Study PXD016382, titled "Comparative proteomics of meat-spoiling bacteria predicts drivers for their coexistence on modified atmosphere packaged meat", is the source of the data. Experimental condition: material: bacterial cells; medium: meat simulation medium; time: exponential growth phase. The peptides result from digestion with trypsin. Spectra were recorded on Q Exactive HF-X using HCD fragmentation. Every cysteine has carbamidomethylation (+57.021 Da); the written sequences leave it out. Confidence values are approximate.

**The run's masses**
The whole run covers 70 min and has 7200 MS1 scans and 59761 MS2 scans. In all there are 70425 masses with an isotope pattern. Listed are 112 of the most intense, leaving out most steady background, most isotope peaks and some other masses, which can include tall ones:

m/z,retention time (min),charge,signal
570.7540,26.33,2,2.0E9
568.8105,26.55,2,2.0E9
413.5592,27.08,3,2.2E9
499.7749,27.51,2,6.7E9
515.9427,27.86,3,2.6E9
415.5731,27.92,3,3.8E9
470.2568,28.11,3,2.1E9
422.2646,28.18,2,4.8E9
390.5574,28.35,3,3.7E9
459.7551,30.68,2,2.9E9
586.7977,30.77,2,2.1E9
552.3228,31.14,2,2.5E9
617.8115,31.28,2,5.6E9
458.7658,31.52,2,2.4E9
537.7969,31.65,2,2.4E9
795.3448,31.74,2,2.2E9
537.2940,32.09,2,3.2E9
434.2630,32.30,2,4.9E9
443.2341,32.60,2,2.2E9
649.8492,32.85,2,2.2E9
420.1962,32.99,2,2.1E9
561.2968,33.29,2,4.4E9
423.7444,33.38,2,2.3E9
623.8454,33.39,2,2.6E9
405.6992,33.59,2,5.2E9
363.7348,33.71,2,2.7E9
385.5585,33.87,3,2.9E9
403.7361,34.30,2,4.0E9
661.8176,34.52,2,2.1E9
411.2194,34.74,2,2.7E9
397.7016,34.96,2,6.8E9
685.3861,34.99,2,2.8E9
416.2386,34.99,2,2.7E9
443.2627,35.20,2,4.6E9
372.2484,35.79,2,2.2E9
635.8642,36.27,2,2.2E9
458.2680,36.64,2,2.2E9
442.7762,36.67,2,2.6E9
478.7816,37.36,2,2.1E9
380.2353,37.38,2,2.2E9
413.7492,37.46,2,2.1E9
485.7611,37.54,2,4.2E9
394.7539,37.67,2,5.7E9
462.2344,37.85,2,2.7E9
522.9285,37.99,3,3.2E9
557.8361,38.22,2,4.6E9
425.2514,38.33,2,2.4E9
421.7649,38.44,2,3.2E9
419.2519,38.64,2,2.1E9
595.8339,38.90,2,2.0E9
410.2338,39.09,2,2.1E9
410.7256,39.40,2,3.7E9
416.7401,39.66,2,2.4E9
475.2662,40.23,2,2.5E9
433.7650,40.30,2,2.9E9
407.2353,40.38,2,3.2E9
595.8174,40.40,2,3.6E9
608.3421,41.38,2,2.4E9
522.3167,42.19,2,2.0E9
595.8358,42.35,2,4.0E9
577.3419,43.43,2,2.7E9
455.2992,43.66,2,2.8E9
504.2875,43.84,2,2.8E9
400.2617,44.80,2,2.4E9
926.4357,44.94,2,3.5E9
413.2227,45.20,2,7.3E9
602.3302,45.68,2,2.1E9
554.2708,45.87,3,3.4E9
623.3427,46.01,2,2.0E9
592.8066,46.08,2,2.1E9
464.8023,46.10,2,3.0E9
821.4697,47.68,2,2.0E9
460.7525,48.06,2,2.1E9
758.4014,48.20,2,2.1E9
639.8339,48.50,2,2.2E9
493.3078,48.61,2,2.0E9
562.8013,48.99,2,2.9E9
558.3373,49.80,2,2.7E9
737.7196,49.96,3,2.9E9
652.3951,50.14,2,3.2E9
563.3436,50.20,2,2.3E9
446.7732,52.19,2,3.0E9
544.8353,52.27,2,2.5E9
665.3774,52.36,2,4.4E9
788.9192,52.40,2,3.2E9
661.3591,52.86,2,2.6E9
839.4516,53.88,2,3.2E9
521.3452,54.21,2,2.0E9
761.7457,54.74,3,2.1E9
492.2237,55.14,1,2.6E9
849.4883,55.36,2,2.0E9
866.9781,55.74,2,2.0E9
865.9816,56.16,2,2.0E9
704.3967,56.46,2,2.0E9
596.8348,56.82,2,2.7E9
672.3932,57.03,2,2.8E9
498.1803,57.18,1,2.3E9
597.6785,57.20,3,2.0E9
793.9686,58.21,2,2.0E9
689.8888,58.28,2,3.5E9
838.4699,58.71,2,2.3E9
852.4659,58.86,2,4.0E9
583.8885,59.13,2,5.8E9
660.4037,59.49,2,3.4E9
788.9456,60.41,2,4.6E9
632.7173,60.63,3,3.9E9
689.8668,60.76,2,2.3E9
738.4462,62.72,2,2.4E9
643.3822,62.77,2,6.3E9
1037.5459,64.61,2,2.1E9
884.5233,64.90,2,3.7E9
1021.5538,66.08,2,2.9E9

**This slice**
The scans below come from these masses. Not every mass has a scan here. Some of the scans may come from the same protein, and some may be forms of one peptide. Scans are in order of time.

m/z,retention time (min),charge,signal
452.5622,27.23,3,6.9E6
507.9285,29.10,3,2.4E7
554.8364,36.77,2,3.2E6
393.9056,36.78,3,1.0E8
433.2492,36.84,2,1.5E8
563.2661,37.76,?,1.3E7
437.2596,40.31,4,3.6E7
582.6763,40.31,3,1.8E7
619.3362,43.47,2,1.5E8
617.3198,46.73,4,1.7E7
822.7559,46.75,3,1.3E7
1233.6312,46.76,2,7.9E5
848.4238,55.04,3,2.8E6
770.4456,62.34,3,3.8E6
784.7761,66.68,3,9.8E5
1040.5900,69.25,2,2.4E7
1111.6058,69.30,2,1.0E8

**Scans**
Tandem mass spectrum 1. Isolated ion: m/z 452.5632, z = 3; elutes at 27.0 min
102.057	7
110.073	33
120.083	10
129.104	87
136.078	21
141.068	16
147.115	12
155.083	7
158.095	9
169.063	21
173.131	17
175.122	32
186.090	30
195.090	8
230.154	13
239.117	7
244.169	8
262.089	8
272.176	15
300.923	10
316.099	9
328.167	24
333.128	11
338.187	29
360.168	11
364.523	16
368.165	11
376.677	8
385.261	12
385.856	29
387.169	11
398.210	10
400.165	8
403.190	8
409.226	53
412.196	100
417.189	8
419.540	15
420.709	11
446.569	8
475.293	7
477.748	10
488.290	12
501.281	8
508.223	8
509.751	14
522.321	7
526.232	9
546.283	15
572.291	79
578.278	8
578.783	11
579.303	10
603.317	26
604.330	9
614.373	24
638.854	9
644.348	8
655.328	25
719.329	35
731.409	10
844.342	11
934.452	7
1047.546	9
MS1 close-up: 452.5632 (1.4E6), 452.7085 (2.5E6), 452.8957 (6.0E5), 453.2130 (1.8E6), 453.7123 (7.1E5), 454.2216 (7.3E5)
Sequences that fit:
* VTHGYM(ox)EHLPR | 0.99
Source protein: Alpha/beta hydrolase (BTBSAS_10145, A0A1D2K034)
Annotated peaks:
102.057,imm(E)
110.073,imm(H)
136.078,imm(Y)
158.095,y1-NH3
173.131,a2
175.122,y1
272.176,y2
338.187,b3
385.261,y3
385.856,y9^3
419.540,y10^3
477.748,y8-CH4SO^2
509.751,y8^2
522.321,y4
546.283,y9-CH4SO^2
578.278,y9^2
578.783,y9^2 isotope
Another precursor seems to contribute: ANM(ox)YAYR (2+, m/z 452.71): b2 186.090, b3 333.128, y3 409.226, y4 572.291, y5 719.329

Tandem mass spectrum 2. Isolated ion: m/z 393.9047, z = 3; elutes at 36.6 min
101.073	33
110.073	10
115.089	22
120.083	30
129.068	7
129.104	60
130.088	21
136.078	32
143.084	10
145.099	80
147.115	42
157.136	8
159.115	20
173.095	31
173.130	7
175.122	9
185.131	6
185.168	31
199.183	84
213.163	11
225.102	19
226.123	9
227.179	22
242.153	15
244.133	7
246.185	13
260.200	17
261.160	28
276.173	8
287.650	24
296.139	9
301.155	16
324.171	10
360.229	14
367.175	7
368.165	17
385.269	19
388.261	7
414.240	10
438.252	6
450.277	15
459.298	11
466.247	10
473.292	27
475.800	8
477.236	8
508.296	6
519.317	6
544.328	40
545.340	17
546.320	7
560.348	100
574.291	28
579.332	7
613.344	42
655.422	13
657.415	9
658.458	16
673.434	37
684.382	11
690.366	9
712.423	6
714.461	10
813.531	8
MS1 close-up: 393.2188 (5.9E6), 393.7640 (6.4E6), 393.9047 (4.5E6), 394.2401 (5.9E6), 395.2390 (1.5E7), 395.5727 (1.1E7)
Sequences that fit:
* AASHVLQLVNK | 0.99
Source protein: Alpha/beta hydrolase (BTBSAS_10145, A0A1D2K034)
Annotated peaks:
101.073,imm(Q)
110.073,imm(H)
115.089,a2
129.104,y1-H2O
130.088,y1-NH3
143.084,b2
147.115,y1
244.133,y2-NH3
261.160,y2
360.229,y3
367.175,b4
438.252,a5
466.247,b5
475.800,y8^2
508.296,b10-H2O^2
519.317,y9^2
546.320,y10-NH3^2
579.332,b6
690.366,b7-NH3
714.461,y6
813.531,y7

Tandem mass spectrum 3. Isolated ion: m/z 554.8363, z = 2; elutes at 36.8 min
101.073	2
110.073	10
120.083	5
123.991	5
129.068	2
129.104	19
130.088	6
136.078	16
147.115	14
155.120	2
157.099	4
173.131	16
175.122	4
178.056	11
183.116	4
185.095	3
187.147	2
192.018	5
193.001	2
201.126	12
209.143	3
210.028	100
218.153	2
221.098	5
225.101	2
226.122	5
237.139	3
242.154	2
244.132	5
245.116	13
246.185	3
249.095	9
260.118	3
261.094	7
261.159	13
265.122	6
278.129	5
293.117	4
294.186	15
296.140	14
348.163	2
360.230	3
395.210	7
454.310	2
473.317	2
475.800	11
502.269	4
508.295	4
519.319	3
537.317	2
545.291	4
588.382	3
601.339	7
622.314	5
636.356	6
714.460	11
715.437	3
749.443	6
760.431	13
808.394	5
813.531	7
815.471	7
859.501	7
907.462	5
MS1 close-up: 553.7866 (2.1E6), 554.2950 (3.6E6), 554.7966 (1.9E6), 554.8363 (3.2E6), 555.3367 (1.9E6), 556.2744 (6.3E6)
Compared with scan 2, this peptide measures about 71.03 Da lighter. The two peak together, so the shorter may have broken off the longer in the ion source. Recurring here: that scan's y1, y2, y3, y6, y7, y8^2 and y9^2. Shifted by that mass: that scan's b4 to 296.140 (b3 here), b5 to 395.210 (b4 here), b6 to 508.295 (b5 here).
Sequences that fit:
* ASHVLQLVNK | 0.99
Source protein: Alpha/beta hydrolase (BTBSAS_10145, A0A1D2K034)
Annotated peaks:
101.073,imm(Q)
110.073,imm(H)
129.104,y1-H2O
130.088,y1-NH3
147.115,y1
244.132,y2-NH3
261.159,y2
278.129,b3-H2O
296.140,b3
360.230,y3
395.210,b4
454.310,int VLQL
473.317,y4
475.800,y8^2
508.295,b5
519.319,y9^2
636.356,b6
714.460,y6
749.443,b7
813.531,y7

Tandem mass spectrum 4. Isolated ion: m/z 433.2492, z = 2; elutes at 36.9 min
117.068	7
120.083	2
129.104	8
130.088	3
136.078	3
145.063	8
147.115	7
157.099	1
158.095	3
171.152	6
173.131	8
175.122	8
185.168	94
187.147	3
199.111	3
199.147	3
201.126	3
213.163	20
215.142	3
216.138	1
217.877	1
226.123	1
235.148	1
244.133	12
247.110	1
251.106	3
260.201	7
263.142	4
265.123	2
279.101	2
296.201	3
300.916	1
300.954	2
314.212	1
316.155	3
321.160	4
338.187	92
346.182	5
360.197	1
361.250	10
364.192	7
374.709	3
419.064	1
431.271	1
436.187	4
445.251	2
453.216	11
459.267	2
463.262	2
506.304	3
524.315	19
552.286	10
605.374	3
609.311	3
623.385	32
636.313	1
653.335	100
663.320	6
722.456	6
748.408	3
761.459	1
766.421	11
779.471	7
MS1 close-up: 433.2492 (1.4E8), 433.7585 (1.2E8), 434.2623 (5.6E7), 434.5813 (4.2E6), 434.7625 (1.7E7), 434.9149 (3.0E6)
Sequences that fit:
* VITVDYR | 0.99
Source protein: Alpha/beta hydrolase (BTBSAS_10145, A0A1D2K034)
Annotated peaks:
136.078,imm(Y)
158.095,y1-NH3
173.131,int TV-CO
175.122,y1
185.168,a2
187.147,int IT-CO
201.126,int TV
213.163,b2
215.142,int IT
251.106,int DY-CO
279.101,int DY
296.201,b3-H2O
314.212,b3
316.155,int TVD
321.160,y2-NH3
338.187,y2
374.709,y6-H2O^2
436.187,y3-NH3
453.216,y3
552.286,y4
636.313,y5-NH3
653.335,y5
748.408,y6-H2O
766.421,y6
Another precursor seems to contribute: SGVVYTIK (2+, m/z 433.76): b2 145.063, y1 147.115, b3 244.133, y2 260.201, y3 361.250, y4 524.315, y5 623.385, y6 722.456

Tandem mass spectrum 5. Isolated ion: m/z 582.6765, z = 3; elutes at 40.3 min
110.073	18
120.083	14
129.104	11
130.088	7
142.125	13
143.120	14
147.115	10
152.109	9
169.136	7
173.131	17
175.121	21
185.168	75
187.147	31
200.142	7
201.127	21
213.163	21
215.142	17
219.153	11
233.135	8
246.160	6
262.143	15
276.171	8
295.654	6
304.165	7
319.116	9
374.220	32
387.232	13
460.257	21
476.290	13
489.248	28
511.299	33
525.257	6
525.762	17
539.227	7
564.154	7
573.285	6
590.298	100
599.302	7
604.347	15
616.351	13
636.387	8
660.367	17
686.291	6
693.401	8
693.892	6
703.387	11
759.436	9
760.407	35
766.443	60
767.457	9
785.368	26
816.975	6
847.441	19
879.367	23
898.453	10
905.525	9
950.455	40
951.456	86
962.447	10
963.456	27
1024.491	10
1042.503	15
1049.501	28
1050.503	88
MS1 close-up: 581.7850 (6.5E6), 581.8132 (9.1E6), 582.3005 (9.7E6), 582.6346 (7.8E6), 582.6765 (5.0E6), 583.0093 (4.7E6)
Sequences that fit:
* LTPVRPSVHVGLVEDK | 0.90
Source protein: Alpha/beta hydrolase (BTBSAS_10145, A0A1D2K034)
Annotated peaks:
110.073,imm(H)
129.104,y1-H2O
130.088,y1-NH3
147.115,y1
187.147,a2
215.142,b2
262.143,y2
511.299,y14^3
660.367,y6
759.436,y7
766.443,y14^2
816.975,y15^2

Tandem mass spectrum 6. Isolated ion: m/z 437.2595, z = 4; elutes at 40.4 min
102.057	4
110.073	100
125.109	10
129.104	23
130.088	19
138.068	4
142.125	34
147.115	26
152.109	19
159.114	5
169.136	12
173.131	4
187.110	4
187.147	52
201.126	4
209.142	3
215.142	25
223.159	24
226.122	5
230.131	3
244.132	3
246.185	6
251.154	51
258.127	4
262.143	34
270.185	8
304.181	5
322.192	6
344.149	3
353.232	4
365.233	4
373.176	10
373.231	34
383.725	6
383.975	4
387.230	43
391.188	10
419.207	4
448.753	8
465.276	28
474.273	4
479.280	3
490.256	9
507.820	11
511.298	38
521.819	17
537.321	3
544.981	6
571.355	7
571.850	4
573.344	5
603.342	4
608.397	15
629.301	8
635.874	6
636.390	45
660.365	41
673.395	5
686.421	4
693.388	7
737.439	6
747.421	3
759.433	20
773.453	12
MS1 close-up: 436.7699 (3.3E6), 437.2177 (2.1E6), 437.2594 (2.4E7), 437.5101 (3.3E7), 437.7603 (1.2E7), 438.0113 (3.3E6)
Same neutral mass as scan 5, at another charge and at about the same time. Shared peaks include scan 5's b2, y1, y2, y6, y7 and y14^3.
Sequences that fit:
* LTPVRPSVHVGLVEDK | 0.99
Source protein: Alpha/beta hydrolase (BTBSAS_10145, A0A1D2K034)
Annotated peaks:
102.057,imm(E)
110.073,imm(H)
129.104,y1-H2O
130.088,y1-NH3
147.115,y1
159.114,int SV-CO
187.110,int SV
187.147,a2
215.142,b2
244.132,y2-H2O
262.143,y2
270.185,int VGL
344.149,int VED
353.232,int PVR
373.176,y3-H2O
383.725,y14^4
383.975,y14^4 isotope
391.188,y3
448.753,y8^2
490.256,y4
511.298,y14^3
537.321,int PVRPS
544.981,y15^3
603.342,y5
636.390,int PVRPSV
660.365,y6
759.433,y7

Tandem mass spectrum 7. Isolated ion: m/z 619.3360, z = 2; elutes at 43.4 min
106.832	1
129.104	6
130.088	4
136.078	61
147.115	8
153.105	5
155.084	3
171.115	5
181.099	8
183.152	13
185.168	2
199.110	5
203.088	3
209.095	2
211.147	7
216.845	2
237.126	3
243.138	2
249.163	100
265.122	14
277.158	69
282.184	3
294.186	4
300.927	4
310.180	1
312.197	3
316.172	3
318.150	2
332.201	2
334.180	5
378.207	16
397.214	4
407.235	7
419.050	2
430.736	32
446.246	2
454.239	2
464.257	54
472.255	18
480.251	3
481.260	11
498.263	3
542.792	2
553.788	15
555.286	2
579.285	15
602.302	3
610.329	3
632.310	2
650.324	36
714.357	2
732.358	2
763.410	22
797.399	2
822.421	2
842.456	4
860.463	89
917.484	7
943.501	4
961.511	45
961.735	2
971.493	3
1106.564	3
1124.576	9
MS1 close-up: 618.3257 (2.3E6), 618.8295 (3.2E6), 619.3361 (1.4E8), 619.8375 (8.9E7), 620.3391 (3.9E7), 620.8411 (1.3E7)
Sequences that fit:
* IYTPIADGPYK | 0.99
Source protein: Alpha/beta hydrolase (BTBSAS_10145, A0A1D2K034)
Annotated peaks:
129.104,y1-H2O
130.088,y1-NH3
136.078,imm(Y)
147.115,y1
155.084,int GP
171.115,int TP-CO
181.099,int TP-H2O
183.152,int PI-CO
199.110,int TP
211.147,int PI
237.126,int YT-CO
249.163,a2
265.122,int YT
277.158,b2
282.184,int PIA
294.186,int TPI-H2O
310.180,y2
312.197,int TPI
318.150,int GPY
378.207,b3
397.214,int PIAD
407.235,y3
430.736,y8^2
446.246,y4-H2O
454.239,int PIADG
464.257,y4
472.255,y9-H2O^2
481.260,y9^2
553.788,y10-H2O^2
579.285,y5
610.329,precursor-H2O^2
632.310,y6-H2O
650.324,y6
763.410,y7
842.456,y8-H2O
860.463,y8
943.501,y9-H2O
961.511,y9
1106.564,y10-H2O
1124.576,y10

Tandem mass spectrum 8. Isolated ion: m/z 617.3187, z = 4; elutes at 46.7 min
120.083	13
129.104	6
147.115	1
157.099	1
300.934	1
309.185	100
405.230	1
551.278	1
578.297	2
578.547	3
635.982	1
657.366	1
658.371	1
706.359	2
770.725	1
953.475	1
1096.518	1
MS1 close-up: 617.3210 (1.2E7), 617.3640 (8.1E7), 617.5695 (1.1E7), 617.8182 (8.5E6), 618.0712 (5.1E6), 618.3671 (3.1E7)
Sequences that fit:
* GVPVAHPENLENLDEDAKEYVK | 0.60
Source protein: Alpha/beta hydrolase (BTBSAS_10145, A0A1D2K034), if the peptide is right
Annotated peaks:
129.104,a2
147.115,y1
157.099,b2
578.297,y20^4
578.547,y20^4 isotope
635.982,y16^3
658.371,b7
770.725,y20^3
953.475,y16^2
1096.518,y9

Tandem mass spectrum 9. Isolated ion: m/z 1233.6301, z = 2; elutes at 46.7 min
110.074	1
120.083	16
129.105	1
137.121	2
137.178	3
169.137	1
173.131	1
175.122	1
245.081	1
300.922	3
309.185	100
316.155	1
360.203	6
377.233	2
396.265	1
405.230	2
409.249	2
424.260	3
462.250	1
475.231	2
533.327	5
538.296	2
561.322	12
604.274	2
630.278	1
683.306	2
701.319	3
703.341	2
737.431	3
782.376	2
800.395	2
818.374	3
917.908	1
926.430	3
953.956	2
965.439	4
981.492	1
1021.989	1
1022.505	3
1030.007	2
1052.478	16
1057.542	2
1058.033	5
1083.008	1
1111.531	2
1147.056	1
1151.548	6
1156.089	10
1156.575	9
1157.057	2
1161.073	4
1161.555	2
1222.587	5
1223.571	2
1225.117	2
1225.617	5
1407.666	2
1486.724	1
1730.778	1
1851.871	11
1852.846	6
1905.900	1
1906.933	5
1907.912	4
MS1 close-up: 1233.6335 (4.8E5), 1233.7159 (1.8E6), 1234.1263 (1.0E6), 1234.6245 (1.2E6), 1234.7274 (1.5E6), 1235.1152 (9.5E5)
Sequences that fit:
* GVPVAHPENLENLDEDAKEYVK | 0.90
Source protein: Alpha/beta hydrolase (BTBSAS_10145, A0A1D2K034)
Annotated peaks:
110.074,imm(H)
129.105,a2
396.265,a5
409.249,y3
424.260,b5
533.327,a6
538.296,y4
561.322,b6
737.431,y6
981.492,y8
1021.989,y17^2
1147.056,y20-NH3^2
1151.548,b21-H2O^2
1225.117,precursor-NH3^2
1225.617,precursor-NH3^2 isotope
1905.900,y16

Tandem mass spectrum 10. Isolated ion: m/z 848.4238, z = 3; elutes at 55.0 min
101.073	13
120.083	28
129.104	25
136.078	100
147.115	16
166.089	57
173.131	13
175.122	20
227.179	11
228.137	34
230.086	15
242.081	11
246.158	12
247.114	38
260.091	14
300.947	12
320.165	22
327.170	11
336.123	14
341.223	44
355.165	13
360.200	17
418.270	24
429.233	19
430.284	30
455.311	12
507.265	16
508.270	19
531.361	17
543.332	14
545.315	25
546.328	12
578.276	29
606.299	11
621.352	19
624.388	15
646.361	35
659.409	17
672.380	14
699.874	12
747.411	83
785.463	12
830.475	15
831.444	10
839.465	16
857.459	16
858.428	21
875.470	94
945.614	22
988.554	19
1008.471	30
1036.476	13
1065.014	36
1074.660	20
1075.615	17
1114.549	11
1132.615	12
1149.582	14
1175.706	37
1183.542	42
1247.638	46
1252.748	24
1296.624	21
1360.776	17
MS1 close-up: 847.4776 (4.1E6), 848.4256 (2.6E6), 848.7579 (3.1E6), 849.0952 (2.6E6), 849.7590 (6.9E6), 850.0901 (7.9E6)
Sequences that fit:
* VM(ox)LYFHDGGFIN(deam)GSIQTTDALAR | 0.99
Source protein: Alpha/beta hydrolase (BTBSAS_10145, A0A1D2K034)
Annotated peaks:
101.073,imm(Q)
120.083,imm(F)
136.078,imm(Y)
175.122,y1
242.081,int N(deam)GS-H2O
246.158,y2
247.114,b2
260.091,int N(deam)GS
360.200,b3
429.233,y8-H2O^2
430.284,y4
545.315,y5
646.361,y6
747.411,y7
857.459,y8-H2O
858.428,b7-CH4SO
875.470,y8
988.554,y9
1008.471,a9
1036.476,b9
1132.615,y11
1183.542,b10
1247.638,y12
1296.624,b11

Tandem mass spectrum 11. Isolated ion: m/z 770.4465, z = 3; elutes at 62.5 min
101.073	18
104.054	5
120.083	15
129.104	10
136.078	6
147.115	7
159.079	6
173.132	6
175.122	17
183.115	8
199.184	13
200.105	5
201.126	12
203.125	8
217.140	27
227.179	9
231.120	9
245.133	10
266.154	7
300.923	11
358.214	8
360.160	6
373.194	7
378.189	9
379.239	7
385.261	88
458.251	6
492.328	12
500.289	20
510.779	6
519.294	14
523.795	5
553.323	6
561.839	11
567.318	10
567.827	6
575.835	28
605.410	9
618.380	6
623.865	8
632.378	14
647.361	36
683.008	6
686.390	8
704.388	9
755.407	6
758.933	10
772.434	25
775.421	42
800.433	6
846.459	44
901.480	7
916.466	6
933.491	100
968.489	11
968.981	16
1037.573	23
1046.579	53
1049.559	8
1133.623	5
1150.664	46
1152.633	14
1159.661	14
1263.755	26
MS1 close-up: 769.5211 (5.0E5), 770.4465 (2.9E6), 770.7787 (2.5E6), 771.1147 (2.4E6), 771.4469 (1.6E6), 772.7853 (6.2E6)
Sequences that fit:
* TKDLSNLPPALIISAQFDPLR | 0.99
Source protein: Alpha/beta hydrolase (BTBSAS_10145, A0A1D2K034)
Annotated peaks:
101.073,imm(Q)
120.083,imm(F)
159.079,int SA
173.132,int LS-CO
175.122,y1
183.115,int LS-H2O
199.184,int LI-CO
200.105,int AQ
201.126,int LS
227.179,int LI
266.154,int PPA
360.160,int FDP
379.239,int LPPA
385.261,y3
492.328,int PPALI
500.289,y4
510.779,b10-NH3^2
519.294,b10^2
523.795,y9^2
567.318,b11-NH3^2
575.835,b11^2
605.410,int PPALII
623.865,b12-NH3^2
632.378,b12^2
647.361,y5
755.407,b7-NH3
772.434,b7
775.421,y6
846.459,y7
916.466,y8-NH3
933.491,y8
1037.573,b10
1046.579,y9
1150.664,b11
1159.661,y10
1263.755,b12

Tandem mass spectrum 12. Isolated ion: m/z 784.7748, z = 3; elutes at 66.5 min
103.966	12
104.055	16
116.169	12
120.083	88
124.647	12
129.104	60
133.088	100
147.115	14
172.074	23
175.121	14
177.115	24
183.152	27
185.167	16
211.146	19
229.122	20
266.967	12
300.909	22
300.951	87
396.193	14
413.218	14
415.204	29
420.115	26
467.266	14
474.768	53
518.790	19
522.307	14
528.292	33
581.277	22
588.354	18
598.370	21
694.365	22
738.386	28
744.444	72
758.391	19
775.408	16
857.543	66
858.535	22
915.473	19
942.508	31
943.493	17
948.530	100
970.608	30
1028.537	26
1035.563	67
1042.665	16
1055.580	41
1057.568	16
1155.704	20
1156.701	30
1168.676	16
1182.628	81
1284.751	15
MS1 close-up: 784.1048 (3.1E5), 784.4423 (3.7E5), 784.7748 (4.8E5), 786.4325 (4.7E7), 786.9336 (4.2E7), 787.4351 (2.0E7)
Sequences that fit:
* KSPATISEQLLFSPITDIFSR at M+2 | 0.90
Source protein: Alpha/beta hydrolase (BTBSAS_10145, A0A1D2K034)
Annotated peaks:
120.083,imm(F)
175.121,y1
467.266,b5-H2O
474.768,y8^2
522.307,y4
528.292,b10^2
598.370,b6
738.386,y6
942.508,b9
948.530,y8
1035.563,y9
1055.580,b10
1168.676,b11
1182.628,y10

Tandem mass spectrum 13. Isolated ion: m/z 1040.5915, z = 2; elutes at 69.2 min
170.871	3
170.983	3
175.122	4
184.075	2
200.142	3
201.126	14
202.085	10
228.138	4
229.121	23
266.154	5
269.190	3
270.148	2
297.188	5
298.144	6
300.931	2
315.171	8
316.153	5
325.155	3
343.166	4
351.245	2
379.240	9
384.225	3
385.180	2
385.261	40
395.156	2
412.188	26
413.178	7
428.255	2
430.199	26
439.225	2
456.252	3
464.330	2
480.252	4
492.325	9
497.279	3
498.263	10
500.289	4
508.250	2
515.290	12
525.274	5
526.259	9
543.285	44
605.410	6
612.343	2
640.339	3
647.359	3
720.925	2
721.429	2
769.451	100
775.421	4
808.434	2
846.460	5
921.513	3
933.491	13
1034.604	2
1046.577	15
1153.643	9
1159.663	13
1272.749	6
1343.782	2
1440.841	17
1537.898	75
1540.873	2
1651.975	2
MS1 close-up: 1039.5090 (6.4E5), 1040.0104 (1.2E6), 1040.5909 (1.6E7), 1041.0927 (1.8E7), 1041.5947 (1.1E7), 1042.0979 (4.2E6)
Against scan 11, the neutral mass is about 229.15 Da lighter. Recurring here: that scan's y3, y4, y5, y6, y7, y8, y9 and y10. Moved by the same mass: that scan's b7 to 543.285 (b5 here), b10 to 808.434 (b8 here), b11 to 921.513 (b9 here), b12 to 1034.604 (b10 here).
Sequences that fit:
* DLSNLPPALIISAQFDPLR | 0.99
Source protein: Alpha/beta hydrolase (BTBSAS_10145, A0A1D2K034)
Annotated peaks:
175.122,y1
184.075,int SN-H2O
200.142,int NL-CO
201.126,a2
202.085,int SN
228.138,int NL
229.121,b2
266.154,int PPA
298.144,b3-H2O
315.171,int LSN
316.153,b3
379.240,int LPPA
385.261,y3
412.188,b4-H2O
428.255,int LSNL
430.199,b4
492.325,int PPALI
500.289,y4
515.290,a5
525.274,b5-H2O
526.259,b5-NH3
543.285,b5
605.410,int PPALII
612.343,a6
640.339,b6
647.359,y5
720.925,y13^2
721.429,y13^2 isotope
769.451,y14^2
775.421,y6
808.434,b8
846.460,y7
921.513,b9
933.491,y8
1034.604,b10
1046.577,y9
1159.663,y10
1272.749,y11
1343.782,y12
1440.841,y13
1537.898,y14

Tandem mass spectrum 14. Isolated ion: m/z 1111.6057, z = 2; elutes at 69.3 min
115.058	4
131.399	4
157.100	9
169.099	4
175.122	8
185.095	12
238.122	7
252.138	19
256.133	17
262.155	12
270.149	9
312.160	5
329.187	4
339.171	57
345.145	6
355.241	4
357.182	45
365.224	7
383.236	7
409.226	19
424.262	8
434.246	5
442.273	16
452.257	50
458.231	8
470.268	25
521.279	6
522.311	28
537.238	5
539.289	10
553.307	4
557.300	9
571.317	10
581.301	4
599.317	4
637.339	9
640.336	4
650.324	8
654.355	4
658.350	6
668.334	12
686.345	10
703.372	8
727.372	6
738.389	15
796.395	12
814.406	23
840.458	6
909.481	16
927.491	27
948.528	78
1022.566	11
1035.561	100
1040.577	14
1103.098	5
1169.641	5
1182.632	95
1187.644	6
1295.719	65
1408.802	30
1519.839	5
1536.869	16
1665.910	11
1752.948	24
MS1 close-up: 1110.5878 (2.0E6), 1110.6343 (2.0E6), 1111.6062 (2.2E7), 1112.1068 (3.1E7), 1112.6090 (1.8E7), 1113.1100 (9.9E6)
Sequences that fit:
* SPATISEQLLFSPITDIFSR | 0.99
Source protein: Alpha/beta hydrolase (BTBSAS_10145, A0A1D2K034)
Annotated peaks:
157.100,a2
169.099,int PA
175.122,y1
185.095,b2
238.122,b3-H2O
252.138,int PAT-H2O
256.133,b3
262.155,y2
270.149,int PAT
329.187,a4
339.171,b4-H2O
345.145,int SEQ
355.241,int QLL
357.182,b4
383.236,int PATI
409.226,y3
442.273,a5
452.257,b5-H2O
458.231,int ISEQ
470.268,b5
522.311,y4
539.289,b6-H2O
557.300,b6
637.339,y5
658.350,a7
668.334,b7-H2O
686.345,b7
738.389,y6
796.395,b8-H2O
814.406,b8
909.481,b9-H2O
927.491,b9
948.528,y8
1022.566,b10-H2O
1035.561,y9
1040.577,b10
1103.098,precursor-NH3^2
1169.641,b11-H2O
1182.632,y10
1187.644,b11
1295.719,y11
1408.802,y12
1519.839,y13-NH3
1536.869,y13
1665.910,y14
1752.948,y15

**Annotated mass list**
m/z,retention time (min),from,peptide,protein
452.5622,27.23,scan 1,VTHGYM(ox)EHLPR,Alpha/beta hydrolase (A0A1D2K034)
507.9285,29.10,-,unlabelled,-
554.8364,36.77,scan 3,ASHVLQLVNK,Alpha/beta hydrolase (A0A1D2K034)
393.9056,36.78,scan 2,AASHVLQLVNK,Alpha/beta hydrolase (A0A1D2K034)
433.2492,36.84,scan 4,VITVDYR,Alpha/beta hydrolase (A0A1D2K034)
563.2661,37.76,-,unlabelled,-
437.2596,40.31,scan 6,LTPVRPSVHVGLVEDK,Alpha/beta hydrolase (A0A1D2K034)
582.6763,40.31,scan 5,LTPVRPSVHVGLVEDK,Alpha/beta hydrolase (A0A1D2K034)
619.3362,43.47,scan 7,IYTPIADGPYK,Alpha/beta hydrolase (A0A1D2K034)
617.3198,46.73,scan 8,GVPVAHPENLENLDEDAKEYVK (uncertain),"Alpha/beta hydrolase (A0A1D2K034), if the peptide is right"
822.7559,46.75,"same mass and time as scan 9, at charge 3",GVPVAHPENLENLDEDAKEYVK,Alpha/beta hydrolase (A0A1D2K034)
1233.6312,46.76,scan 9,GVPVAHPENLENLDEDAKEYVK,Alpha/beta hydrolase (A0A1D2K034)
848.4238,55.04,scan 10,VM(ox)LYFHDGGFIN(deam)GSIQTTDALAR,Alpha/beta hydrolase (A0A1D2K034)
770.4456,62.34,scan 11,TKDLSNLPPALIISAQFDPLR,Alpha/beta hydrolase (A0A1D2K034)
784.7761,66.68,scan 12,KSPATISEQLLFSPITDIFSR at M+2,Alpha/beta hydrolase (A0A1D2K034)
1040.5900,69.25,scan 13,DLSNLPPALIISAQFDPLR,Alpha/beta hydrolase (A0A1D2K034)
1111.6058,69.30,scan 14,SPATISEQLLFSPITDIFSR,Alpha/beta hydrolase (A0A1D2K034)

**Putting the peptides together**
- Scans 1, 2, 3, 4, 5, 6, 7, 9, 10, 11, 12, 13 and 14: 12 peptides of Alpha/beta hydrolase (BTBSAS_10145, A0A1D2K034). These scans cover residues 32-53, 74-89, 103-136, 146-152, 210-230, 278-298 and 323-344 of its 347 residues. Scan 8 may belong here too.